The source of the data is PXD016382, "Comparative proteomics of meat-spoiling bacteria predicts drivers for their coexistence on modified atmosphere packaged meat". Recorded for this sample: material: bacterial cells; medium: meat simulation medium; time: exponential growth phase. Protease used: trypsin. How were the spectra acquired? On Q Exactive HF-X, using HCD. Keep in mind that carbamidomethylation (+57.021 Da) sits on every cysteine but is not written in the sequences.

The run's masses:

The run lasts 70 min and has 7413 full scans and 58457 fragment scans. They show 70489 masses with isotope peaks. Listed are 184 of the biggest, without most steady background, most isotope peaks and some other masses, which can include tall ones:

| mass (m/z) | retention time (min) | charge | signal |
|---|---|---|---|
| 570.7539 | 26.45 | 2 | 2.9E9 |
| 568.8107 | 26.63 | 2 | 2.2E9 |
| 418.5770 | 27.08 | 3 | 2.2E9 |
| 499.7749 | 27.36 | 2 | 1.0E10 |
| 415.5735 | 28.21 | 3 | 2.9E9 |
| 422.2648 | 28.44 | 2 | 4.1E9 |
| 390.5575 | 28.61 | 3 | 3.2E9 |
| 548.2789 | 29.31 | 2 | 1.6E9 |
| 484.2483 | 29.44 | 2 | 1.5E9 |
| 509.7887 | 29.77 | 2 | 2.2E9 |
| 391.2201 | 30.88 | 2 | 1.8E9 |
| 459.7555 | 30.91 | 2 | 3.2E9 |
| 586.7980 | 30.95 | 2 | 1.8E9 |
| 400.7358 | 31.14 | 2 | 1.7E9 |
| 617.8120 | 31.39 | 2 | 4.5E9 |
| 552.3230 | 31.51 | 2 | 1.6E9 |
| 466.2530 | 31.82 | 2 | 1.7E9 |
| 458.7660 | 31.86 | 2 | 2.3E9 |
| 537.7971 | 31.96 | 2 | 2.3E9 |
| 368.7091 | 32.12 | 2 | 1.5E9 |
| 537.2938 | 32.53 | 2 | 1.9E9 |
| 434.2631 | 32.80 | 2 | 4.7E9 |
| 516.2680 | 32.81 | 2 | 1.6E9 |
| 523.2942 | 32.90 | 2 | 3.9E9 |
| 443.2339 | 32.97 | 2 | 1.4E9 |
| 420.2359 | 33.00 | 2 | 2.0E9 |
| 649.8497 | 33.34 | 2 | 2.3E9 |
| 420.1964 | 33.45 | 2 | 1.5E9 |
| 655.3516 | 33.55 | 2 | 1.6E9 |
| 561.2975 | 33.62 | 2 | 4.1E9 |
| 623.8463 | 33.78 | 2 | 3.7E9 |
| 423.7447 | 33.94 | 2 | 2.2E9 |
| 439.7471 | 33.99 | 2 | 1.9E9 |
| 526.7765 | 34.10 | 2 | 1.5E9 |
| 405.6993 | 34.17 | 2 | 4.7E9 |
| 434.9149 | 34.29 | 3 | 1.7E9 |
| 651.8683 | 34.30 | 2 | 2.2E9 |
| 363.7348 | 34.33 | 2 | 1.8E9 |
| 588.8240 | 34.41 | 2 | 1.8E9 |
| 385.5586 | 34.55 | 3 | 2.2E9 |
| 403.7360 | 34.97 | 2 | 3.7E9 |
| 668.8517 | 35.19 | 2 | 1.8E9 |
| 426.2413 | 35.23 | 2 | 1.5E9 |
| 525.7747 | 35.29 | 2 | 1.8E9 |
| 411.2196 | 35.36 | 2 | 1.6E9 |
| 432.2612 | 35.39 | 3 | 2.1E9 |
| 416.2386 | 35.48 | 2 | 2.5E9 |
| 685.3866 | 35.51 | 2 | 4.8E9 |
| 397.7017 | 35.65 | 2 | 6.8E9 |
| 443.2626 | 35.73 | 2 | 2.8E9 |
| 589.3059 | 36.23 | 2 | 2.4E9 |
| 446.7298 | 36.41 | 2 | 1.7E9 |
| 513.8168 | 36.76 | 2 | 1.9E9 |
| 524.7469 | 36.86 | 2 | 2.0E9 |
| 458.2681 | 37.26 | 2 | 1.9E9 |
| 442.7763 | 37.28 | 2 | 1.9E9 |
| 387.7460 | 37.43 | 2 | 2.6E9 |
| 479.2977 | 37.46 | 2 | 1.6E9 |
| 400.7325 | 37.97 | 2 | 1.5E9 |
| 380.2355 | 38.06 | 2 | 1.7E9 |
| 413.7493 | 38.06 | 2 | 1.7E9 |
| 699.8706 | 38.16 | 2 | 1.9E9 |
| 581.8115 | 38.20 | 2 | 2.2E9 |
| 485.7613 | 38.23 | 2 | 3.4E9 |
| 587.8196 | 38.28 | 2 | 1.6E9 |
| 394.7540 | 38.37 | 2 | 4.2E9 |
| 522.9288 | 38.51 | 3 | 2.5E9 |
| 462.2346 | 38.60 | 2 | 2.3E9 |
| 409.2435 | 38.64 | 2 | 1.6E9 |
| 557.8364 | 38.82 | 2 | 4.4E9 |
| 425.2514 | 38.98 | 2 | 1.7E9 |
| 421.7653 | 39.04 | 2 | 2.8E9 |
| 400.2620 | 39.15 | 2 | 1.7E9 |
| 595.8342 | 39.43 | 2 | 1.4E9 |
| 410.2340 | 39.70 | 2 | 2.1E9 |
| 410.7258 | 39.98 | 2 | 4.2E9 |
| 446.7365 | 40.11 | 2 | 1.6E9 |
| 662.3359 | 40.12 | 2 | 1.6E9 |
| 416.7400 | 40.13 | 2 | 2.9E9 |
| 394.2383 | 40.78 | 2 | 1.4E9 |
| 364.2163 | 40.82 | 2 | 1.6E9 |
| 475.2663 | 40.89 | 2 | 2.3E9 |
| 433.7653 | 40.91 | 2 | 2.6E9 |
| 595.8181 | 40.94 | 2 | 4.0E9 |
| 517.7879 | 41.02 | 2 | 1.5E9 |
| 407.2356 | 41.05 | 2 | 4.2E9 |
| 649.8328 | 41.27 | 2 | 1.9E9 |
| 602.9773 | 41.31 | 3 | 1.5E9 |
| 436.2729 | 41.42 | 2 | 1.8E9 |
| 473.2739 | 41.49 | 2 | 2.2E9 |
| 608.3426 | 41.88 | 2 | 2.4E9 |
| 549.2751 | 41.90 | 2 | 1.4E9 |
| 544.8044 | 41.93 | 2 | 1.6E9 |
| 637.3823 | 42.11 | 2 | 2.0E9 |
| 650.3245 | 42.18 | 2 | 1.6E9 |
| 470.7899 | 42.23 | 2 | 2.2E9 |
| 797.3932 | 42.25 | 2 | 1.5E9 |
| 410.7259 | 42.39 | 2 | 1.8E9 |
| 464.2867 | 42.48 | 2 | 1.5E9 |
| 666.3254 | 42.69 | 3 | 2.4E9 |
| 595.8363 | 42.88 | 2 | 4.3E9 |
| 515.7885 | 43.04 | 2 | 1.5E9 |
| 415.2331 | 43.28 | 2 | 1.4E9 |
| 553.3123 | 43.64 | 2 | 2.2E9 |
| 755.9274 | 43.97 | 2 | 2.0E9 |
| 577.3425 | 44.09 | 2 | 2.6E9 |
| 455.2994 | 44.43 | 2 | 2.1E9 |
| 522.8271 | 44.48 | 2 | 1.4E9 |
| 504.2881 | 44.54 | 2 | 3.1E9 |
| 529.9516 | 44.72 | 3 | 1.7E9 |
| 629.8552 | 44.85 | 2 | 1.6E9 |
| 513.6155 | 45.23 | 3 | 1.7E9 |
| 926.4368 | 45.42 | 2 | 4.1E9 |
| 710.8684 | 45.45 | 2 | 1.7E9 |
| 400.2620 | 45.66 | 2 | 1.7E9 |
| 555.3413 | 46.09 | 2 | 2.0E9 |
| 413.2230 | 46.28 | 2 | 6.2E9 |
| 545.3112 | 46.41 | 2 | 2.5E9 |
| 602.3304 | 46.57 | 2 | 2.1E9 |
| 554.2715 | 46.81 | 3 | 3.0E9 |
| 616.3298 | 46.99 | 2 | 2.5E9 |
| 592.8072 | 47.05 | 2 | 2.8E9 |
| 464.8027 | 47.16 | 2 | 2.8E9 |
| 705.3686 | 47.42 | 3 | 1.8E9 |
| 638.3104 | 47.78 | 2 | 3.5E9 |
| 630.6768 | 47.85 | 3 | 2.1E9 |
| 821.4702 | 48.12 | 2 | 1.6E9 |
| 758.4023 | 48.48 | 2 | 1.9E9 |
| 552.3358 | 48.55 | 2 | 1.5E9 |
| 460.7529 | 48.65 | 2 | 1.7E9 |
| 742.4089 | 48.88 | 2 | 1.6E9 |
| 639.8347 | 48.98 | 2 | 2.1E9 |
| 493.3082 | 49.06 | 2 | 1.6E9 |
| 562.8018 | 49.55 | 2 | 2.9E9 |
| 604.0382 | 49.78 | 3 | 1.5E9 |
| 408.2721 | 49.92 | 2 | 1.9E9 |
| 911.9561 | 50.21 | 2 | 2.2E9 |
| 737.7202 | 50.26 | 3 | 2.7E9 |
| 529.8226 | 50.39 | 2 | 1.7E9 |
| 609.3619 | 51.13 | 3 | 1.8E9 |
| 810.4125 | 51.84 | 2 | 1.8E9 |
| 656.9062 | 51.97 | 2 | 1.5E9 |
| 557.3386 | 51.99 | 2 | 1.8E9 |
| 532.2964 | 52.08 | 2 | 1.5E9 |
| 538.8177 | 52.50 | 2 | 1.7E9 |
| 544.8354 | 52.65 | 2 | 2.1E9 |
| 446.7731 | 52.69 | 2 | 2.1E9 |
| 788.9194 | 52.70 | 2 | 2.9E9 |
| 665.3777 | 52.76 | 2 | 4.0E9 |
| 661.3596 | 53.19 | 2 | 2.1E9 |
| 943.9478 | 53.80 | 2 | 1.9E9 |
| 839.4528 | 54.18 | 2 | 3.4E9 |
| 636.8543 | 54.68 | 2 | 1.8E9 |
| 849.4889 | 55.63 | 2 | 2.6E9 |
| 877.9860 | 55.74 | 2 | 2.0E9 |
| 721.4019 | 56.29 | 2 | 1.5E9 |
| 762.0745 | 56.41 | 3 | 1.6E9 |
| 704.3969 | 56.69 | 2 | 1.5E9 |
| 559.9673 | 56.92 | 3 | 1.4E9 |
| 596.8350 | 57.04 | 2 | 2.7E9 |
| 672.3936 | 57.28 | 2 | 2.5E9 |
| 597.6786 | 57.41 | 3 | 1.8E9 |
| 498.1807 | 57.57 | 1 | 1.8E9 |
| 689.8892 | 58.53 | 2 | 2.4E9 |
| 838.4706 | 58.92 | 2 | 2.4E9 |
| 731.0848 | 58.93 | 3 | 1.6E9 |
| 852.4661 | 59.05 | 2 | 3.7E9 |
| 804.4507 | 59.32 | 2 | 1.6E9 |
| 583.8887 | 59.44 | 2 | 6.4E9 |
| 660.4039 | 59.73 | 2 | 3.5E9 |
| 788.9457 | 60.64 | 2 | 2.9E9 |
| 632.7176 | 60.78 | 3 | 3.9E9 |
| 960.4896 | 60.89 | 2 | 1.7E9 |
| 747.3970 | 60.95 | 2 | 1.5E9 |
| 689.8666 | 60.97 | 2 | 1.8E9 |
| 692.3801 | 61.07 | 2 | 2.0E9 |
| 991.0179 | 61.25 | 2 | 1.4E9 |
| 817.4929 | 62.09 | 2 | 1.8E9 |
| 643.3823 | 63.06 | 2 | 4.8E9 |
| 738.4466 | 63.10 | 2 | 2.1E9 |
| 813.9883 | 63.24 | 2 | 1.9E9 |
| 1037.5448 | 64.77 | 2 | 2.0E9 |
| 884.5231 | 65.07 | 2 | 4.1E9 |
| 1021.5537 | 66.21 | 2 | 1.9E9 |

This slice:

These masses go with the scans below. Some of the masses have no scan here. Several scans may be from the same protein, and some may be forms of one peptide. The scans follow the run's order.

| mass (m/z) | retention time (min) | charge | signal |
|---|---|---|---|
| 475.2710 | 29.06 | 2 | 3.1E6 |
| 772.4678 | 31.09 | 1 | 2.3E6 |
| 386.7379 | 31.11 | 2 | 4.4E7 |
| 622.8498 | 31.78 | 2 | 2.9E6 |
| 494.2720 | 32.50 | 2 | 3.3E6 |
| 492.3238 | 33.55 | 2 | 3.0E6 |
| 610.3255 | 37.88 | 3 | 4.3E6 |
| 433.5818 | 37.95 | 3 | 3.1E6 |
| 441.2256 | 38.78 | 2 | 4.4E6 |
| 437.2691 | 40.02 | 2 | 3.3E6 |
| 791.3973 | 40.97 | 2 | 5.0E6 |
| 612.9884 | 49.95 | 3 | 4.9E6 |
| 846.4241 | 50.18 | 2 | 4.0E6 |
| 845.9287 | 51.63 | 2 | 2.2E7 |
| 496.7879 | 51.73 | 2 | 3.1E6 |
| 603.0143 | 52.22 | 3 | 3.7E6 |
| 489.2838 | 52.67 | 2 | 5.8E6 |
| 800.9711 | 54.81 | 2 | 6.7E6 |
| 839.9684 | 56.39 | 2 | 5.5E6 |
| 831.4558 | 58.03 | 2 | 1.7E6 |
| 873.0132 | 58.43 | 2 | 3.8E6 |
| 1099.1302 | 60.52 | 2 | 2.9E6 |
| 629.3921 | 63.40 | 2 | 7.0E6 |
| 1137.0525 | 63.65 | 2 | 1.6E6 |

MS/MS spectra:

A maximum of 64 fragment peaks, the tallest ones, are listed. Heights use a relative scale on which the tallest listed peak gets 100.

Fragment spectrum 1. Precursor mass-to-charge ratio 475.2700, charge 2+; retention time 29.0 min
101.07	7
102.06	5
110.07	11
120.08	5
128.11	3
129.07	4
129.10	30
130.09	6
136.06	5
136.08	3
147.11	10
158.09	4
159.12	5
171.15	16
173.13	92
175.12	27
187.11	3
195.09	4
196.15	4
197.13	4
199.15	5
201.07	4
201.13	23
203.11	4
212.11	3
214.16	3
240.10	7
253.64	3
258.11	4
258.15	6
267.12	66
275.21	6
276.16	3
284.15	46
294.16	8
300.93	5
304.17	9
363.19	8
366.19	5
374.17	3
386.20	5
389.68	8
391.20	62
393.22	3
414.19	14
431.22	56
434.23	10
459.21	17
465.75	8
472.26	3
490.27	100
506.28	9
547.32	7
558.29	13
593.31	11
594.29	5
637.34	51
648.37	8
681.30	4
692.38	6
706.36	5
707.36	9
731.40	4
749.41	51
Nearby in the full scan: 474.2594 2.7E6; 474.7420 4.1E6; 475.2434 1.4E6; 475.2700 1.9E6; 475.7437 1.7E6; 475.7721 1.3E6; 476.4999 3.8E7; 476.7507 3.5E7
Proposed peptides:
1. TVTTIASEK (99%)
Fragment ions:
173.13,a2
749.41,y7
129.10,y1-18
201.13,b2
147.11,y1
434.23,y4
363.19,y3
648.37,y6
547.32,y5
130.09,y1-17
258.15,y2-18
102.06,immonium E
731.40,y7-18
276.16,y2

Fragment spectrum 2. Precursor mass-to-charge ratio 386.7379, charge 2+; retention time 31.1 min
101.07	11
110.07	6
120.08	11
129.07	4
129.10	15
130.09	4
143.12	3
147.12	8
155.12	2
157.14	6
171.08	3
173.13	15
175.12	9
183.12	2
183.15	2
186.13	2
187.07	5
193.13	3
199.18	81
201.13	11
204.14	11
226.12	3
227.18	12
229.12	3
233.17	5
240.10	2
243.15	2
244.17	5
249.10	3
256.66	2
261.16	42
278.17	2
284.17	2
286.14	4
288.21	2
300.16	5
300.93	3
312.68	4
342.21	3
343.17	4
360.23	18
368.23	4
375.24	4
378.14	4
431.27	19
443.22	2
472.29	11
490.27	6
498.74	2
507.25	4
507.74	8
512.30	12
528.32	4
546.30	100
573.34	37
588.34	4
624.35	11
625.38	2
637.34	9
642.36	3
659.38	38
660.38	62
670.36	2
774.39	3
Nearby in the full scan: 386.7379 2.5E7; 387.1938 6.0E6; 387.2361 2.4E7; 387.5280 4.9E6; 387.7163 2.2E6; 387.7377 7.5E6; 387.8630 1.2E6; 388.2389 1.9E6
Proposed peptides:
1. IIDAVGGK (99%)
Fragment ions:
546.30,y6
199.18,a2
261.16,y3
659.38,y7
431.27,y5
360.23,y4
129.10,y1-18
227.18,b2
204.14,y2
201.13,int(ID-28)
147.12,y1
300.16,int(IDA)
187.07,int(DA)
130.09,y1-17
286.14,int(DAV)
343.17,int(DAVG)
229.12,int(ID)
342.21,b3
243.15,y3-18
186.13,y2-18

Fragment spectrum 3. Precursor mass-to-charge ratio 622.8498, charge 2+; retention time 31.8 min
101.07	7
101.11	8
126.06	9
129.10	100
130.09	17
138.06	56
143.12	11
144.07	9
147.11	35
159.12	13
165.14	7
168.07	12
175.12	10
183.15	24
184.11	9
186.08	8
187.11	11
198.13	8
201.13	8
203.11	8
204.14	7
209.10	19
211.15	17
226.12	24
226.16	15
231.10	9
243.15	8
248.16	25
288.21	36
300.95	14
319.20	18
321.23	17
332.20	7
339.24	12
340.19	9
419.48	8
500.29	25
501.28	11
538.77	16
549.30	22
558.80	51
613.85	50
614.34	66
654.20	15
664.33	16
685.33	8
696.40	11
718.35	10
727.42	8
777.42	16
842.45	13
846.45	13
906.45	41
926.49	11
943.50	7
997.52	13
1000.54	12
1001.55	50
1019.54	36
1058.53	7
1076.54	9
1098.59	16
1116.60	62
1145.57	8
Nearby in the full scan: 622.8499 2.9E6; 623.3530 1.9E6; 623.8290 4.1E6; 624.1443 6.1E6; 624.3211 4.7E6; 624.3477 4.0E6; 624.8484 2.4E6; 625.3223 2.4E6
Proposed peptides:
1. KPIEIDTEATK (99%)
Fragment ions:
129.10,y1-18
614.34,p-17^2
1116.60,y10
558.80,y10^2
613.85,p-18^2
906.45,y8
1019.54,y9
147.11,y1
248.16,y2
183.15,int(PI-28)
549.30,y5
319.20,y3
130.09,y1-17
321.23,b3-18
211.15,int(PI)
777.42,y7
664.33,y6
1098.59,b10
226.16,b2
339.24,b3
926.49,b8
696.40,b6
340.19,b6-17^2
231.10,int(TE)
101.11,a1
203.11,int(TE-28)

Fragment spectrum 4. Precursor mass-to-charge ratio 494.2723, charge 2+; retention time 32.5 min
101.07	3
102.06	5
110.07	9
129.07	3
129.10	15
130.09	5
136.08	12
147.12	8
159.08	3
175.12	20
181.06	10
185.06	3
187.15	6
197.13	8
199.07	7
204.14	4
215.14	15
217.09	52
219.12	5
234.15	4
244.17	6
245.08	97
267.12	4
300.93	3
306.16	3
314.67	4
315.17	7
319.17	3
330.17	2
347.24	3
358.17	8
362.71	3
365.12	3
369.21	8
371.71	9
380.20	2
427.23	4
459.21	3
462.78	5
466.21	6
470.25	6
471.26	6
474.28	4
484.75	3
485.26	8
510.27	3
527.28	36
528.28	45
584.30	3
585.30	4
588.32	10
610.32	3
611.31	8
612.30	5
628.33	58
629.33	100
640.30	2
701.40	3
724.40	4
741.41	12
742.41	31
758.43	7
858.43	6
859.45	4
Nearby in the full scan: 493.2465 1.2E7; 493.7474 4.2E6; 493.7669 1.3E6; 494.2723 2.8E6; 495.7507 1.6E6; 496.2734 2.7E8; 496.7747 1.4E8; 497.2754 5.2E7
Proposed peptides:
1. GATGLNAVER (85%)
2. anything else (15%)
Fragment ions:
175.12,y1
588.32,y5
758.43,y7
102.06,immonium E
474.28,y4
585.30,b7
701.40,y6
101.07,a2
129.07,b2

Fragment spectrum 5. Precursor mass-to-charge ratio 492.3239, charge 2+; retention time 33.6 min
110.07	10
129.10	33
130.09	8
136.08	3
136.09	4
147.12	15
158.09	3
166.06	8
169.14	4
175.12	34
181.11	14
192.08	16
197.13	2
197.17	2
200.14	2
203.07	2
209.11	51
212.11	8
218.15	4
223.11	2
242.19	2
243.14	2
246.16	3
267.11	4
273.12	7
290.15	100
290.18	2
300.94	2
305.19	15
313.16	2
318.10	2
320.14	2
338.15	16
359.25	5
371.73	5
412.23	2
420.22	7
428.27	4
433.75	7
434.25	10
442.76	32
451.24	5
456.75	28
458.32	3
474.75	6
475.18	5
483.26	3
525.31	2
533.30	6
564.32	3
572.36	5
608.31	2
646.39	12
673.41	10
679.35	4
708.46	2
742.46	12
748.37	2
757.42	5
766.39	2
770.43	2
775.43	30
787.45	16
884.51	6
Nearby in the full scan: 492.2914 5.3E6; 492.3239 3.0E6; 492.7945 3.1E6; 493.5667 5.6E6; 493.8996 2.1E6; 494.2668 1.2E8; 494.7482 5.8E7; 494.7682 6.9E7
Proposed peptides:
1. KIPTAAALAK (90%)
Fragment ions:
129.10,y1-18
147.12,y1
742.46,y8
130.09,y1-17
371.73,y8^2
218.15,y2
242.19,b2
200.14,y2-18

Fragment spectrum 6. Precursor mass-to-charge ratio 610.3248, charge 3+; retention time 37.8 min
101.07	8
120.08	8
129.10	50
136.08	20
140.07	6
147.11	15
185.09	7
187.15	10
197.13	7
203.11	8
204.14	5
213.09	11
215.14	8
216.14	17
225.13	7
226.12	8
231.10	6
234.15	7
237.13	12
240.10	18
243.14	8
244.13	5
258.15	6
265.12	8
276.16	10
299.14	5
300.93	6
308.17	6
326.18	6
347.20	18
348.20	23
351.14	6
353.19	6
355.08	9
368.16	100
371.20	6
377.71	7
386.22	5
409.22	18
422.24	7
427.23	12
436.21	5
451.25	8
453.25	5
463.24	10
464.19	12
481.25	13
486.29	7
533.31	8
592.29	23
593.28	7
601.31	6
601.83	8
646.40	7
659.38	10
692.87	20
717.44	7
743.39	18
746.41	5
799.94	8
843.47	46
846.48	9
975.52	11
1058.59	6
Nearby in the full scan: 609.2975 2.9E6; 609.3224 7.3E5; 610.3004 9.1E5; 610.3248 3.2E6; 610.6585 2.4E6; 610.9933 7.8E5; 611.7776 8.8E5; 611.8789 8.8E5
Proposed peptides:
1. ETLTYYSKPSPSQLSK (99%)
Fragment ions:
129.10,y1-18
843.47,y8
136.08,immonium Y
692.87,y12^2
743.39,y13^2
216.14,y2-18
147.11,y1
427.23,b4-18
213.09,b2-18
659.38,y6
799.94,y14^2
203.11,a2
101.07,immonium Q
486.29,y9^2
422.24,y8^2
234.15,y2
326.18,b3-18
231.10,b2
746.41,y7

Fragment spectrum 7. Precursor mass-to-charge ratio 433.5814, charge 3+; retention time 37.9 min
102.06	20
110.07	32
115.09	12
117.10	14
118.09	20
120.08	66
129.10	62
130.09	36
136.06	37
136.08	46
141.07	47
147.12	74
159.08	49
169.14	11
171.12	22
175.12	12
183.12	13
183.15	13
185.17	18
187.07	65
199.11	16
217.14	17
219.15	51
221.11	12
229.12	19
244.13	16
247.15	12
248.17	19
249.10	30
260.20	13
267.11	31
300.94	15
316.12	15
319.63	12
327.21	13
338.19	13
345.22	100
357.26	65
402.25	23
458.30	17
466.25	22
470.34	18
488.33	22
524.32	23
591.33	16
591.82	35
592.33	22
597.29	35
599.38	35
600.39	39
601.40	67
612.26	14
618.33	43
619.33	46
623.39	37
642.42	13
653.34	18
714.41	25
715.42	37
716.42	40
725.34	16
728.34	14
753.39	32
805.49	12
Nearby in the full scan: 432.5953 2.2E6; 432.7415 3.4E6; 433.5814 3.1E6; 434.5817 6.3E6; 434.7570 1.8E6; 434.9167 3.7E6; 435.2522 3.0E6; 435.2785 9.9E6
Proposed peptides:
1. VQEHYAIIPTK (99%)
Fragment ions:
345.22,y3
147.12,y1
129.10,y1-18
136.08,immonium Y
130.09,y1-17
591.82,y10-17^2
110.07,immonium H
102.06,immonium E
248.17,y2
458.30,y4
591.33,y10-18^2
728.34,b6
327.21,y3-18
642.42,y6
805.49,y7

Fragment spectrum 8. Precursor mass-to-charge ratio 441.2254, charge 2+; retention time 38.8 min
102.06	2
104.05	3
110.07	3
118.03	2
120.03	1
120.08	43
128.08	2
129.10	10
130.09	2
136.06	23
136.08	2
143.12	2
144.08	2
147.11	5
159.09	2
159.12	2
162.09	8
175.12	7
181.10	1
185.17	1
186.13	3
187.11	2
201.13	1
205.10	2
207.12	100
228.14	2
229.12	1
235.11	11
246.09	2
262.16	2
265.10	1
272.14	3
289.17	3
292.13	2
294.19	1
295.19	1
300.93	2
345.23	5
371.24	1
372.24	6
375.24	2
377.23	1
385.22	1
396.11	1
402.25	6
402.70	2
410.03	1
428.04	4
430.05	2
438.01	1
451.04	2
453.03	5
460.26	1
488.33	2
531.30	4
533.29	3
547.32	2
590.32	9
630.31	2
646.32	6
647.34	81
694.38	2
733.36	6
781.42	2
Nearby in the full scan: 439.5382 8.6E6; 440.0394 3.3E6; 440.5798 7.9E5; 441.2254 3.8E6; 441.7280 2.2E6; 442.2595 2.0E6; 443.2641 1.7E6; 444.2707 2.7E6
Proposed peptides:
1. SFGGMINR (99%)
Fragment ions:
207.12,a2
647.34,y6
120.08,immonium F
235.11,b2
590.32,y5
175.12,y1
402.25,y3
272.14,y2-17
533.29,y4
289.17,y2
104.05,immonium M
246.09,int(GGM)
630.31,y6-17
292.13,b3
205.10,int(FG)
228.14,int(IN)
385.22,y3-17

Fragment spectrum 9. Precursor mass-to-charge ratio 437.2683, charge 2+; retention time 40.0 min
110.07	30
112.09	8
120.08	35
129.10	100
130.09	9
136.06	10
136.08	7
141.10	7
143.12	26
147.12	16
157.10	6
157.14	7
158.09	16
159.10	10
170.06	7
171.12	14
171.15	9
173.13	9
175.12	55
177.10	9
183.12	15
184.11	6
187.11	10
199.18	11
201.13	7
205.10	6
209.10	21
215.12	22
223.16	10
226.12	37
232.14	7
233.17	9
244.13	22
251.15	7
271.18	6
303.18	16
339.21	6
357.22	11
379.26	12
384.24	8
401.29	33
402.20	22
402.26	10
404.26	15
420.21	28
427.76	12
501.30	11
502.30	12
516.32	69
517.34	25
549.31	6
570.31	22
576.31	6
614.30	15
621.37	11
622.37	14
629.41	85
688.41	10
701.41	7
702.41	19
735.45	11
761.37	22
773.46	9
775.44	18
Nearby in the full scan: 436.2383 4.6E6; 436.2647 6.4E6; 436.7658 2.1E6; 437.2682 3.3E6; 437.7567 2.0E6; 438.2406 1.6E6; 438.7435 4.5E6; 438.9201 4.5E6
Proposed peptides:
1. DKIDLLR as its M+1 isotope (90%)
Fragment ions:
629.41,y5
516.32,y4
175.12,y1
226.12,b2-18
401.29,y3
244.13,b2
158.09,y1-17
379.26,y6^2
427.76,p-18^2
357.22,b3
112.09,immonium R-17
339.21,b3-18
271.18,y2-17

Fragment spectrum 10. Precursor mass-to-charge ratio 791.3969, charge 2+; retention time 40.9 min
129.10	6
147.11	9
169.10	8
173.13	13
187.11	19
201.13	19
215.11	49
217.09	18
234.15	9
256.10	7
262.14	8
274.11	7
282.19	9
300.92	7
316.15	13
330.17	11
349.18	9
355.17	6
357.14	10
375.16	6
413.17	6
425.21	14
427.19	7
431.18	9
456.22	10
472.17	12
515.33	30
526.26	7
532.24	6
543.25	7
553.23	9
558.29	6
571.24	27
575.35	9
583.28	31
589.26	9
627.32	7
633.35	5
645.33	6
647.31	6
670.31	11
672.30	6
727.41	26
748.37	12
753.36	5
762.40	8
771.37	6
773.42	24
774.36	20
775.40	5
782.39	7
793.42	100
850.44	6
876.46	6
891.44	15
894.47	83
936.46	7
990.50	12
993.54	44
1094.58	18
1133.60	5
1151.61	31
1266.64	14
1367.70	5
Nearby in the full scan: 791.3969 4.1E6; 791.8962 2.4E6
Proposed peptides:
1. VDTDGTVTPIGTYDK (99%)
Fragment ions:
793.42,y7
894.47,y8
215.11,b2
993.54,y9
583.28,y5
1151.61,y11
571.24,b6-18
187.11,a2
201.13,int(TV)
1094.58,y10
217.09,int(DT)
425.21,y3
1266.64,y12
173.13,int(TV-28)
316.15,b3
670.31,b7-18
431.18,b4
589.26,b6
147.11,y1
262.14,y2
526.26,y4
274.11,int(TDG)
782.39,p-18^2
256.10,int(TDG-18)
647.31,int(PIGTYD)
375.16,int(TDGT)
413.17,b4-18
771.37,b8-18
129.10,y1-18
876.46,y8-18
775.40,y7-18
1367.70,y13
1133.60,y11-18

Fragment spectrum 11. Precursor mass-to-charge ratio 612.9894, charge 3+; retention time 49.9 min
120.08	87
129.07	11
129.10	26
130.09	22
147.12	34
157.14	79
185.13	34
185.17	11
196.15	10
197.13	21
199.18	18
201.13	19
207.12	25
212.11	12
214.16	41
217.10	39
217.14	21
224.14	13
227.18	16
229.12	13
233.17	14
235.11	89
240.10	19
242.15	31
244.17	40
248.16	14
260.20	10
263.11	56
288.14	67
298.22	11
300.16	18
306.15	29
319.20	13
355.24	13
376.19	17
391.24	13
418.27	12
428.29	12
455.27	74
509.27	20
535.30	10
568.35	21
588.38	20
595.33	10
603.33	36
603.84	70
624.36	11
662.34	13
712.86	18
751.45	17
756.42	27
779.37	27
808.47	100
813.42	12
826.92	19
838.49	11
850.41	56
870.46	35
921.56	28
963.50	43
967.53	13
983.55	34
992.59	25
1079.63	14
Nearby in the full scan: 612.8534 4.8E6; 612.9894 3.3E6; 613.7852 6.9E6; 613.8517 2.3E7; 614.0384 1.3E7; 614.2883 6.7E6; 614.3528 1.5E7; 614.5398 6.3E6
Proposed peptides:
1. ALDLTFNDSDKLVEEK (90%)
Fragment ions:
120.08,immonium F
157.14,a2
185.13,b2
147.12,y1
129.10,y1-18
130.09,y1-17
826.92,y14^2
712.86,y12^2
300.16,b3
662.34,y11^2
Likely also present: FSAIGYGIVATK [z=2] - b2 235.11, y2 248.16, b3 306.15, y3 319.20, y4 418.27, y6 588.38, y7 751.45, y8 808.47, y9 921.56, y10 992.59, y11 1079.63

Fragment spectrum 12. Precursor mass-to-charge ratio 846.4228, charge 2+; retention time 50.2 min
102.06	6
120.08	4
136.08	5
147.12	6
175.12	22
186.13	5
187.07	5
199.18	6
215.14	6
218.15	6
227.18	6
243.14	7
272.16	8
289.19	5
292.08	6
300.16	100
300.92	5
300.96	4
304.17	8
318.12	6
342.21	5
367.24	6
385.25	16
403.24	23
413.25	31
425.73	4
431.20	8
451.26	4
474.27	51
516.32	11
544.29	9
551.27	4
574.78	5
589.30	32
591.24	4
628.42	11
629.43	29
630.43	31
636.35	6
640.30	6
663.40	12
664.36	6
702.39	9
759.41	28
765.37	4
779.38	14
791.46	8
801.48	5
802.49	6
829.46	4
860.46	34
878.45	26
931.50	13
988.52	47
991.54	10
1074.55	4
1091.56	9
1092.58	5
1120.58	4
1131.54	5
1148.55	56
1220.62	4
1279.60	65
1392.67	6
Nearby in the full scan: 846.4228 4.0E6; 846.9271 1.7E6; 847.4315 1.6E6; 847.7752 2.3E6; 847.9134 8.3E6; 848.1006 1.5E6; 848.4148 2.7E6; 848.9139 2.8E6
Proposed peptides:
1. ADLIMCGATGLN[+0.9840]AVER (99%)
Fragment ions:
300.16,b3
1279.60,y12
1148.55,y11
474.27,y4
988.52,y10
860.46,y8
589.30,y5
413.25,b4
759.41,y7
403.24,y3
175.12,y1
385.25,a4
931.50,y9
544.29,b5
702.39,y6
272.16,a3
304.17,y2
1392.67,y13
640.30,y12^2
102.06,immonium E
292.08,int(MC)
227.18,int(LI)
199.18,int(LI-28)
574.78,y11^2
342.21,int(DLI)
187.07,b2

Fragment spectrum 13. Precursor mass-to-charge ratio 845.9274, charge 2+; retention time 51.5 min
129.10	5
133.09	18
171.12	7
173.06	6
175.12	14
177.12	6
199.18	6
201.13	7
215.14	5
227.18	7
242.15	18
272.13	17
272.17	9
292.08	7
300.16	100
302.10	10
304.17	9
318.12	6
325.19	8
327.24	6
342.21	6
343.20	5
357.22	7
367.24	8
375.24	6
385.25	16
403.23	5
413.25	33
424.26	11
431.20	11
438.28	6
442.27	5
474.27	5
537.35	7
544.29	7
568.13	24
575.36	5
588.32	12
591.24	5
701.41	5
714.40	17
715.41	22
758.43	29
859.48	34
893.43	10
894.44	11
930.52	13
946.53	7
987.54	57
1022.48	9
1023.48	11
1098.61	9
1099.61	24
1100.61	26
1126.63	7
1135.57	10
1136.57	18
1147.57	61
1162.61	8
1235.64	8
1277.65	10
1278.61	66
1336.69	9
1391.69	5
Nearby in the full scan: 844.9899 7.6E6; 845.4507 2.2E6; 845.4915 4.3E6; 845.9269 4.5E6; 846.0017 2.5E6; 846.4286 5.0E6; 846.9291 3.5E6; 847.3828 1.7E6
Against scan 12, the neutral mass is about 0.99 Da lighter. The peaks in common include scan 12's b3, b4, b5, y1, y2, y3 and y4. Moved by the same mass: scan 12's y5 to 588.32, y7 to 758.43, y8 to 859.48, y9 to 930.52, y10 to 987.54.
Proposed peptides:
1. ADLIMCGATGLNAVER (99%)
Fragment ions:
300.16,b3
1278.61,y12
1147.57,y11
987.54,y10
859.48,y8
413.25,b4
758.43,y7
385.25,a4
175.12,y1
930.52,y9
588.32,y5
272.17,a3
304.17,y2
292.08,int(MC)
544.29,b5
171.12,int(GL)
227.18,int(LI)
199.18,int(LI-28)
342.21,int(DLI)
1391.69,y13
474.27,y4
343.20,int(ATGL)
403.23,y3
Likely also present: GDELDSEEELTVLSR [z=2] - b2 173.06, b3 302.10, y3 375.24, y8 946.53, y10 1162.61

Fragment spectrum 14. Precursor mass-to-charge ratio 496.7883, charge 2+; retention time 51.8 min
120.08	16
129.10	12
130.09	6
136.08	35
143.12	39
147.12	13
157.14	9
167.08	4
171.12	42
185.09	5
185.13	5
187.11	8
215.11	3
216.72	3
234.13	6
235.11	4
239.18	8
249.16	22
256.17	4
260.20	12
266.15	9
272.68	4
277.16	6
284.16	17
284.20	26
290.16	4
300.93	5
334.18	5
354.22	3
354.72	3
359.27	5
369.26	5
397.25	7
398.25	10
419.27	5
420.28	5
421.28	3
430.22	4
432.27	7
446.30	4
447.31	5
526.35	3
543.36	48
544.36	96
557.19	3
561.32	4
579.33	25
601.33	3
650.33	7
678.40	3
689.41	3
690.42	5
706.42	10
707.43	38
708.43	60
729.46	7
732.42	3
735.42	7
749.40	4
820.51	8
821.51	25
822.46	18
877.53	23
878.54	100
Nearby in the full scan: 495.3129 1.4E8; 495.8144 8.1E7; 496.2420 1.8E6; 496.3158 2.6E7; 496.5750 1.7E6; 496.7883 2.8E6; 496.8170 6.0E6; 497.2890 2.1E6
Proposed peptides:
1. GLSGVFSIGR (90%)
Fragment ions:
171.12,b2
143.12,a2
579.33,y5
822.46,y8
120.08,immonium F
432.27,y4
735.42,y7
561.32,y5-18
678.40,y6
Likely also present: LGLYPSVLK [z=2] - y1 147.12, y2 260.20, b3 284.20, y3 359.27, y4 446.30, y5 543.36, y6 706.42

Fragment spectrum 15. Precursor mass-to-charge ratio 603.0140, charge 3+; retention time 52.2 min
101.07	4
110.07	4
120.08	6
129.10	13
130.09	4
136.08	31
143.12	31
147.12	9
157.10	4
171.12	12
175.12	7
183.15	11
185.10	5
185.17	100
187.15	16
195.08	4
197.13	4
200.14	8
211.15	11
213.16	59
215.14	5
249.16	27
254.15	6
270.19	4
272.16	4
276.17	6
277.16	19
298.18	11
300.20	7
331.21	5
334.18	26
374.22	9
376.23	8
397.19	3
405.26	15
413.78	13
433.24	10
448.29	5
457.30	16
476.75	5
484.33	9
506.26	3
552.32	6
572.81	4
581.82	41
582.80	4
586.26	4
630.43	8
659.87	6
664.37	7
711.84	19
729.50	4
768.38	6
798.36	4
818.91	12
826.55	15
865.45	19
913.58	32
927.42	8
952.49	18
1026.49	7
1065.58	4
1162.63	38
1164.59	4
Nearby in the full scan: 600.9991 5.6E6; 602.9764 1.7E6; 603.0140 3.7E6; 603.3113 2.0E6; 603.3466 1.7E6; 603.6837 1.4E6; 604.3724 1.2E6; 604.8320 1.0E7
Proposed peptides:
1. LVYIGVPLSPTDYNKK (99%)
Fragment ions:
185.17,a2
213.16,b2
581.82,y10^2
1162.63,y10
136.08,immonium Y
143.12,int(IG-28)
249.16,int(YI-28)
334.18,y5^2
865.45,y7
277.16,int(YI)
952.49,y8
129.10,y1-18
171.12,int(IG)
183.15,int(PL-28)
211.15,int(PL)
298.18,int(PLS)
147.12,y1
376.23,b3
254.15,int(GVP)
659.87,y12^2
552.32,y4
476.75,y8^2
185.10,int(SP)
572.81,y10-18^2
1065.58,y9
270.19,int(IGV)
157.10,int(GV)
197.13,int(VP)
130.09,y1-17

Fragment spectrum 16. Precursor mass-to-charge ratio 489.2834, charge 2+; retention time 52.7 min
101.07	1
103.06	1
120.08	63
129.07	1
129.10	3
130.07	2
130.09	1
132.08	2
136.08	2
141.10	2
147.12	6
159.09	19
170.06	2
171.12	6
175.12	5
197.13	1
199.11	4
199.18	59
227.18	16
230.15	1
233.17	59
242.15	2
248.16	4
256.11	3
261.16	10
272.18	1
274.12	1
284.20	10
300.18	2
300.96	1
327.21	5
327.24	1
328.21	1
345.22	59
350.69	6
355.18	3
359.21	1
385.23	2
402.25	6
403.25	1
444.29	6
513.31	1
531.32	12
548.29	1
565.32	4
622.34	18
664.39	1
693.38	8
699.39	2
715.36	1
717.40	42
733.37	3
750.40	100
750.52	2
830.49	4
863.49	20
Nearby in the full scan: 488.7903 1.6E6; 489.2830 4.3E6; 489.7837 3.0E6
Proposed peptides:
1. FLWSVPTK (99%)
Fragment ions:
120.08,immonium F
233.17,a2
345.22,y3
717.40,y6
159.09,immonium W
531.32,y5
261.16,b2
171.12,int(PT-28)
147.12,y1
444.29,y4
350.69,y6-17^2
327.21,y3-18
248.16,y2
830.49,y7
199.11,int(PT)
129.10,y1-18
256.11,int(WS-18)
699.39,y6-18
300.18,int(LW)
359.21,y6^2
274.12,int(WS)
513.31,y5-18
272.18,int(LW-28)
130.09,y1-17
230.15,y2-18
197.13,int(VP)

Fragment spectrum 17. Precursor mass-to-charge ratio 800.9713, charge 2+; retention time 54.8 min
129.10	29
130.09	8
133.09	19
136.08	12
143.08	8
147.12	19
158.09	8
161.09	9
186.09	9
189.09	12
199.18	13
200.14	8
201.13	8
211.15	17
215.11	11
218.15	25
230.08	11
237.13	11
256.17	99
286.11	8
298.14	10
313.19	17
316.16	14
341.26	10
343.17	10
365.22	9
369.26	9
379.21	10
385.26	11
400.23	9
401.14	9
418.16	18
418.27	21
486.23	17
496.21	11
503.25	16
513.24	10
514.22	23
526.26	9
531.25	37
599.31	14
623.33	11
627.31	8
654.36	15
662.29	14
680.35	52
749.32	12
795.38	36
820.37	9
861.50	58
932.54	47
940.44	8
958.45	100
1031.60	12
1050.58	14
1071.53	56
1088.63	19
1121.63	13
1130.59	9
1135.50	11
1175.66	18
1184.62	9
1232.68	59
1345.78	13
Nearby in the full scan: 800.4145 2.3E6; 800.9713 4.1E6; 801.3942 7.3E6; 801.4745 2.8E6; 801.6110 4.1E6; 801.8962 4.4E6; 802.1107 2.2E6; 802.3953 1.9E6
Proposed peptides:
1. AAIIGSGVAGCIITVAK (99%)
Fragment ions:
256.17,b3
1232.68,y13
861.50,y8
932.54,y9
129.10,y1-18
218.15,y2
418.27,y4
1088.63,y11
147.12,y1
1175.66,y12
1345.78,y14
1031.60,y10
341.26,a4
369.26,b4
201.13,y2-17
200.14,y2-18
143.08,b2
130.09,y1-17

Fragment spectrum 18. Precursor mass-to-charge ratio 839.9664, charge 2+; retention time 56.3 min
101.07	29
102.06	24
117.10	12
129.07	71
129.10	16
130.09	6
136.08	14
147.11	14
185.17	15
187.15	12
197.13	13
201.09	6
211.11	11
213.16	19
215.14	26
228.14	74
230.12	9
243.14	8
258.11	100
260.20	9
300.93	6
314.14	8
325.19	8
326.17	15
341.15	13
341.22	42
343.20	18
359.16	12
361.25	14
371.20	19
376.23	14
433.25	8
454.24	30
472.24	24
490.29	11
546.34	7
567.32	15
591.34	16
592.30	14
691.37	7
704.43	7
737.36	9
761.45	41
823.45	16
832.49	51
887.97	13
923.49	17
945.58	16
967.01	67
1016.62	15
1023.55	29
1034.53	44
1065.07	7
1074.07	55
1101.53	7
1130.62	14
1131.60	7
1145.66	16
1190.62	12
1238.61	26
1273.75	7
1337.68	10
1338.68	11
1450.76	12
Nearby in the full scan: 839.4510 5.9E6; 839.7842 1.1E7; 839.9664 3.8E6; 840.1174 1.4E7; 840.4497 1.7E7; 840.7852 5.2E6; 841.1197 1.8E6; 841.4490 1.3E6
Relative to scan 15, this peptide measures about 128.10 Da lighter. Recurring here: scan 15's b2, b3 and y1. Shifted by that mass: scan 15's y7 to 737.36 (y6 here), y10 to 1034.53 (y9 here).
Proposed peptides:
1. LVYIGVPLSPTDYNK (90%)
Fragment ions:
1034.53,y9
213.16,b2
129.10,y1-18
185.17,a2
147.11,y1
136.08,immonium Y
376.23,b3
1190.62,y11
737.36,y6
546.34,b5
130.09,y1-17
Likely also present: GAEITISAEGADEKEAIAGLTETLK [z=3] - b2 129.07, b3 258.11, y2 260.20, y3 361.25, b4 371.20, b5 472.24, y4 490.29, y5 591.34, y6 704.43, y7 761.45, y8 832.49, y9 945.58, y10 1016.62, y11 1145.66, y12 1273.75

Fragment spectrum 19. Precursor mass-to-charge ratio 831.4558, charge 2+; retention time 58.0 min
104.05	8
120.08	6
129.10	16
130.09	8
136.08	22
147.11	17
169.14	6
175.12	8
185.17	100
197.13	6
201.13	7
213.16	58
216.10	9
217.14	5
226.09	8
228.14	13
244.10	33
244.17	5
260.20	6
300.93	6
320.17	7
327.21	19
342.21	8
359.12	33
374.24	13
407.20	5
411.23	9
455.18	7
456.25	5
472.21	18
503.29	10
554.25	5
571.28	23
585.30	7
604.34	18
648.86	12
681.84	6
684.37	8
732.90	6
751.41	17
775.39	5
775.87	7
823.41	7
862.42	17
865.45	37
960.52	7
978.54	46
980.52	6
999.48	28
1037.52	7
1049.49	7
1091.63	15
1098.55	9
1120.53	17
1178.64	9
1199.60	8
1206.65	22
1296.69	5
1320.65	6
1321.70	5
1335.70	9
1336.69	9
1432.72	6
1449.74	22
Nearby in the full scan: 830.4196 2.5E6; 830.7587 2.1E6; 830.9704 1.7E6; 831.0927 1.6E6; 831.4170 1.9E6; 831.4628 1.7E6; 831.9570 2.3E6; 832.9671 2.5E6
Proposed peptides:
1. VINEDILNFTENIK (99%)
Fragment ions:
185.17,a2
213.16,b2
978.54,y8
865.45,y7
359.12,int(NED)
244.10,int(NE)
571.28,b5
1449.74,y12
1206.65,y10
327.21,b3
472.21,int(INED)
604.34,y5
751.41,y6
147.11,y1
129.10,y1-18
1091.63,y9
374.24,y3
228.14,int(IN)
503.29,y4
216.10,int(NE-28)
1335.70,y11
226.09,int(NE-18)
130.09,y1-17
342.21,int(DIL)
960.52,y8-18
260.20,y2
120.08,immonium F
1432.72,y12-17
554.25,b5-17
456.25,b4

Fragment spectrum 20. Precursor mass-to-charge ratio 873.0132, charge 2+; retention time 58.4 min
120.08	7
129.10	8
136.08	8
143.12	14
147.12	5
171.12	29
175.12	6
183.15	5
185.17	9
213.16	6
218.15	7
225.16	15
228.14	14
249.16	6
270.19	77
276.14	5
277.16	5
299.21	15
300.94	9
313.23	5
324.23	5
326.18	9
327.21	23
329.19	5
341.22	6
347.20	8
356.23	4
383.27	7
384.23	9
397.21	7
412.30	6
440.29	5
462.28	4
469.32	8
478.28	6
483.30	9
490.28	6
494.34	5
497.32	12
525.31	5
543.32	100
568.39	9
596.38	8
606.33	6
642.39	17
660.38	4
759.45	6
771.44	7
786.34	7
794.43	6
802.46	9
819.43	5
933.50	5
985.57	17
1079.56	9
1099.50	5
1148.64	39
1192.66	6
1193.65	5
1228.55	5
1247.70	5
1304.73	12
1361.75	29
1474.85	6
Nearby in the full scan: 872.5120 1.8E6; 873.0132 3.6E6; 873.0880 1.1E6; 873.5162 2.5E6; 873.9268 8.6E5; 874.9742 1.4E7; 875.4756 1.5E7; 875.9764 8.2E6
Proposed peptides:
1. GIVLGGVYITEVPVEAK as its M+1 isotope (99%)
Fragment ions:
543.32,y5
270.19,b3
1148.64,y10
1361.75,y13
171.12,b2
327.21,int(VLGG)
985.57,y9
642.39,y6
228.14,int(LGG)
143.12,a2
497.32,b6
1304.73,y12
568.39,a7
326.18,int(EVP)
185.17,int(IV-28)
347.20,y3
469.32,a6
596.38,b7
136.08,immonium Y
129.10,y1-18
771.44,y7
397.21,int(PVEA)
383.27,b4
218.15,y2
213.16,int(IV)
412.30,a5
759.45,b8
249.16,int(YI-28)
1474.85,y14
147.12,y1
329.19,y3-18
1247.70,y11
440.29,b5
525.31,y5-18
277.16,int(YI)

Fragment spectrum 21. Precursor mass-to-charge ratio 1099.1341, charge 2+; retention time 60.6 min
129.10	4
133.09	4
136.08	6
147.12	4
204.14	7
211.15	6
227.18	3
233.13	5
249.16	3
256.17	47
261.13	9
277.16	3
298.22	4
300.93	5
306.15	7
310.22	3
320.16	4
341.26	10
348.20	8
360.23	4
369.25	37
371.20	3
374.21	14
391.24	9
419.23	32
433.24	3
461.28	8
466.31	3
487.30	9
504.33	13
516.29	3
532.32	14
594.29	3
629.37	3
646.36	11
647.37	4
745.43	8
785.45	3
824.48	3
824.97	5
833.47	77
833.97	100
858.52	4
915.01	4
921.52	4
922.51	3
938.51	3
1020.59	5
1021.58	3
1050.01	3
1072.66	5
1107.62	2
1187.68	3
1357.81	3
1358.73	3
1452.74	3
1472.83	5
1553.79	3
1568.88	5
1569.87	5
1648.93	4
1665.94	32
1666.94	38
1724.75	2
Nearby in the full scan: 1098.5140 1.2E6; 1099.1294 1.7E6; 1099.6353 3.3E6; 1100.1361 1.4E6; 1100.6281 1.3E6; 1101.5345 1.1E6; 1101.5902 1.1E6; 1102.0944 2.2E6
Proposed peptides:
1. AAILYPPNGLDTLIVGQTGVGK (99%)
Fragment ions:
833.97,y17^2 M+1
833.47,y17^2
256.17,b3
1666.94,y17 M+1
369.25,b4
1665.94,y17
532.32,b5
374.21,int(LYP)
504.33,a5
646.36,y7
341.26,a4
487.30,int(ILYP)
261.13,int(YP)
745.43,y8
461.28,y5
204.14,y2
136.08,immonium Y
1569.87,y16 M+1
824.97,y17-17^2
1568.88,y16
1072.66,y11
233.13,int(YP-28)
915.01,y18^2
1648.93,y17-17
129.10,y1-18
147.12,y1
360.23,y4
858.52,y9
298.22,int(AIL)
277.16,int(LY)
824.48,y17-18^2
227.18,int(IL)
594.29,int(PPNGLD)
249.16,int(LY-28)
629.37,b6
1187.68,y12

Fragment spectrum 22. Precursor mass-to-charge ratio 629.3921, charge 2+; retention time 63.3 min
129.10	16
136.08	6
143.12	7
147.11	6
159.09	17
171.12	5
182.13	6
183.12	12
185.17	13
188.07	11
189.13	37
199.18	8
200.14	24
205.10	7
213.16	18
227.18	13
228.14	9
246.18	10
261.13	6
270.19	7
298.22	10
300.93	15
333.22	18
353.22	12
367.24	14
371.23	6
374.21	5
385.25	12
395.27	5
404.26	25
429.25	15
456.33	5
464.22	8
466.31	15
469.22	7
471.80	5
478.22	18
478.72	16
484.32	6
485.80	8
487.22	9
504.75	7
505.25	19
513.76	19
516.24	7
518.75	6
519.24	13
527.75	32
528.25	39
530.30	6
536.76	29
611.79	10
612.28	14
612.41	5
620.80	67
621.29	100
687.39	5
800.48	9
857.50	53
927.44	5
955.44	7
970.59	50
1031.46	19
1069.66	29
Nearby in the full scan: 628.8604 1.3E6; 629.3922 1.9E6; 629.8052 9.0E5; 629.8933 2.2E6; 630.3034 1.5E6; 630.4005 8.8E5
Proposed peptides:
1. KFGGSPLLGIVLG (80%)
2. anything else (20%)
Fragment ions:
857.50,b9
970.59,b10
189.13,y2
1069.66,b11
429.25,b9^2
800.48,b8
485.80,b10^2
270.19,y3-18
171.12,y2-18
687.39,b7

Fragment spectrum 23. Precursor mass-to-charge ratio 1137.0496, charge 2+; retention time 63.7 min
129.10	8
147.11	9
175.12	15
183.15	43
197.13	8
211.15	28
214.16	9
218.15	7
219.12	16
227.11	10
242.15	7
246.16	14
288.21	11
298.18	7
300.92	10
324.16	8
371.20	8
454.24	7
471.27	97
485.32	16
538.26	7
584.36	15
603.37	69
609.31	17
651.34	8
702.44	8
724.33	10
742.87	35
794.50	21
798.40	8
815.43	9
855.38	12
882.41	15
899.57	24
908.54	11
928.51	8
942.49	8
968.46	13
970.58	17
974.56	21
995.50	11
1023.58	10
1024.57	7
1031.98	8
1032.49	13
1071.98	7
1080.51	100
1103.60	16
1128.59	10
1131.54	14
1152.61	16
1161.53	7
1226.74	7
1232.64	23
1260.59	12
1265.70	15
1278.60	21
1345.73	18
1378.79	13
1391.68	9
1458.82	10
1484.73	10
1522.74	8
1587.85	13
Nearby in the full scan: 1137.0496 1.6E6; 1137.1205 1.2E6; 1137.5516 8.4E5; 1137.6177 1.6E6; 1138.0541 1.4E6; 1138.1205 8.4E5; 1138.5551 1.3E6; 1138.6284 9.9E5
Proposed peptides:
1. LPPEGQEMIFYLMDNGGYAK (99%)
Fragment ions:
1080.51,y19^2
183.15,a2
211.15,b2
1278.60,y11
609.31,y6
882.41,b8
1131.54,y10
1032.49,y18^2 M+1
968.46,y9
855.38,y8
1260.59,y11-18
995.50,b9
724.33,y7
1391.68,y12
147.11,y1
324.16,int(PPE)
1031.98,y18^2
1522.74,y13
129.10,y1-18
1071.98,y19-17^2
218.15,y2

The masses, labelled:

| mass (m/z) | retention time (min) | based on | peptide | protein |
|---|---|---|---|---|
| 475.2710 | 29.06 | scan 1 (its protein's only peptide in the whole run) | TVTTIASEK | Uncharacterized protein (A0A1D2LWW3) (rests on one peptide) |
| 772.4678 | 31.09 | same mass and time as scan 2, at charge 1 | IIDAVGGK | PTS trehalose transporter subunit IIBC (A0A1D2LGH0) |
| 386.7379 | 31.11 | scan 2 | IIDAVGGK | PTS trehalose transporter subunit IIBC (A0A1D2LGH0) |
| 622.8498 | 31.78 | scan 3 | KPIEIDTEATK | Putative transcriptional regulator (NifA/NtrC family), LevR (A0A1D2KTN0) |
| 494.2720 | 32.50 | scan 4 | GATGLNAVER | Universal stress protein (A0A1D2JZV5) |
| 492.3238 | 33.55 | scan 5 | KIPTAAALAK | DNA topoisomerase (A0A1D2LZI6) |
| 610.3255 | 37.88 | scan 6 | ETLTYYSKPSPSQLSK | Putative transcriptional regulator (NifA/NtrC family), LevR (A0A1D2KTN0) |
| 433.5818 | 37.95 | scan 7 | VQEHYAIIPTK | DNA topoisomerase (A0A1D2LZI6) |
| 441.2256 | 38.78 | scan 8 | SFGGMINR | Alpha/beta hydrolase (A0A1D2K056) |
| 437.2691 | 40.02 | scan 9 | DKIDLLR as its M+1 isotope | Putative transcriptional regulator (NifA/NtrC family), LevR (A0A1D2KTN0) |
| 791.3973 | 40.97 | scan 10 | VDTDGTVTPIGTYDK | Alpha/beta hydrolase (A0A1D2K056) |
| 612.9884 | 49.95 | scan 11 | ALDLTFNDSDKLVEEK | aroK |
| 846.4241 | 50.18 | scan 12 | ADLIMCGATGLN[+0.9840]AVER | Universal stress protein (A0A1D2JZV5) |
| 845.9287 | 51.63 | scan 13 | ADLIMCGATGLNAVER | Universal stress protein (A0A1D2JZV5) |
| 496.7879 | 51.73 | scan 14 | GLSGVFSIGR | DNA topoisomerase (A0A1D2LZI6) |
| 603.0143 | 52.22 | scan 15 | LVYIGVPLSPTDYNKK | Alpha/beta hydrolase (A0A1D2K056) |
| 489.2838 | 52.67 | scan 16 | FLWSVPTK | Alpha/beta hydrolase (A0A1D2K056) |
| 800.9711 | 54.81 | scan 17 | AAIIGSGVAGCIITVAK | PTS trehalose transporter subunit IIBC (A0A1D2LGH0) |
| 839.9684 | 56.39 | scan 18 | LVYIGVPLSPTDYNK | Alpha/beta hydrolase (A0A1D2K056) |
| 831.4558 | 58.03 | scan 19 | VINEDILNFTENIK | Putative transcriptional regulator (NifA/NtrC family), LevR (A0A1D2KTN0) |
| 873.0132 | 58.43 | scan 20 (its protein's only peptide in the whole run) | GIVLGGVYITEVPVEAK as its M+1 isotope | Uncharacterized protein (A0A1D2LWW3) (rests on one peptide) |
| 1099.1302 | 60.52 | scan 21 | AAILYPPNGLDTLIVGQTGVGK | Putative transcriptional regulator (NifA/NtrC family), LevR (A0A1D2KTN0) |
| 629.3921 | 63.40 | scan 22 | KFGGSPLLGIVLG (uncertain) | PTS trehalose transporter subunit IIBC (A0A1D2LGH0), if the peptide is right |
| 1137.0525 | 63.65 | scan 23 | LPPEGQEMIFYLMDNGGYAK | Putative transcriptional regulator (NifA/NtrC family), LevR (A0A1D2KTN0) |

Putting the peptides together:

- Scans 1 and 20: 2 peptides of Uncharacterized protein (BTBSAS_130051, A0A1D2LWW3). These scans cover residues 144-160 and 276-284 of its 341 residues.
- Scans 2 and 17: 2 peptides of PTS trehalose transporter subunit IIBC (CNY62_07265, A0A1D2LGH0). These scans cover residues 11-18 and 404-420 of its 471 residues. Scan 22 may belong here too.
- Scans 3, 6, 9, 19, 21 and 23: 6 peptides of Putative transcriptional regulator (NifA/NtrC family), LevR (BTBSAS_40058, A0A1D2KTN0). These scans cover residues 129-150, 227-246, 296-302, 314-324, 471-484 and 890-905 of its 943 residues.
- Scans 4, 12 and 13: 2 peptides of Universal stress protein (BTBSAS_10282, A0A1D2JZV5). These scans cover residues 107-122 of its 153 residues.
- Scans 5, 7 and 14: 3 peptides of DNA topoisomerase (CNY62_01530, A0A1D2LZI6). These scans cover residues 190-199 and 369-389 of its 705 residues.
- Scans 8, 10, 15, 16 and 18: 5 peptides of Alpha/beta hydrolase (BTBSAS_10159, A0A1D2K056). These scans cover residues 53-60, 76-90, 162-177 and 264-271 of its 271 residues.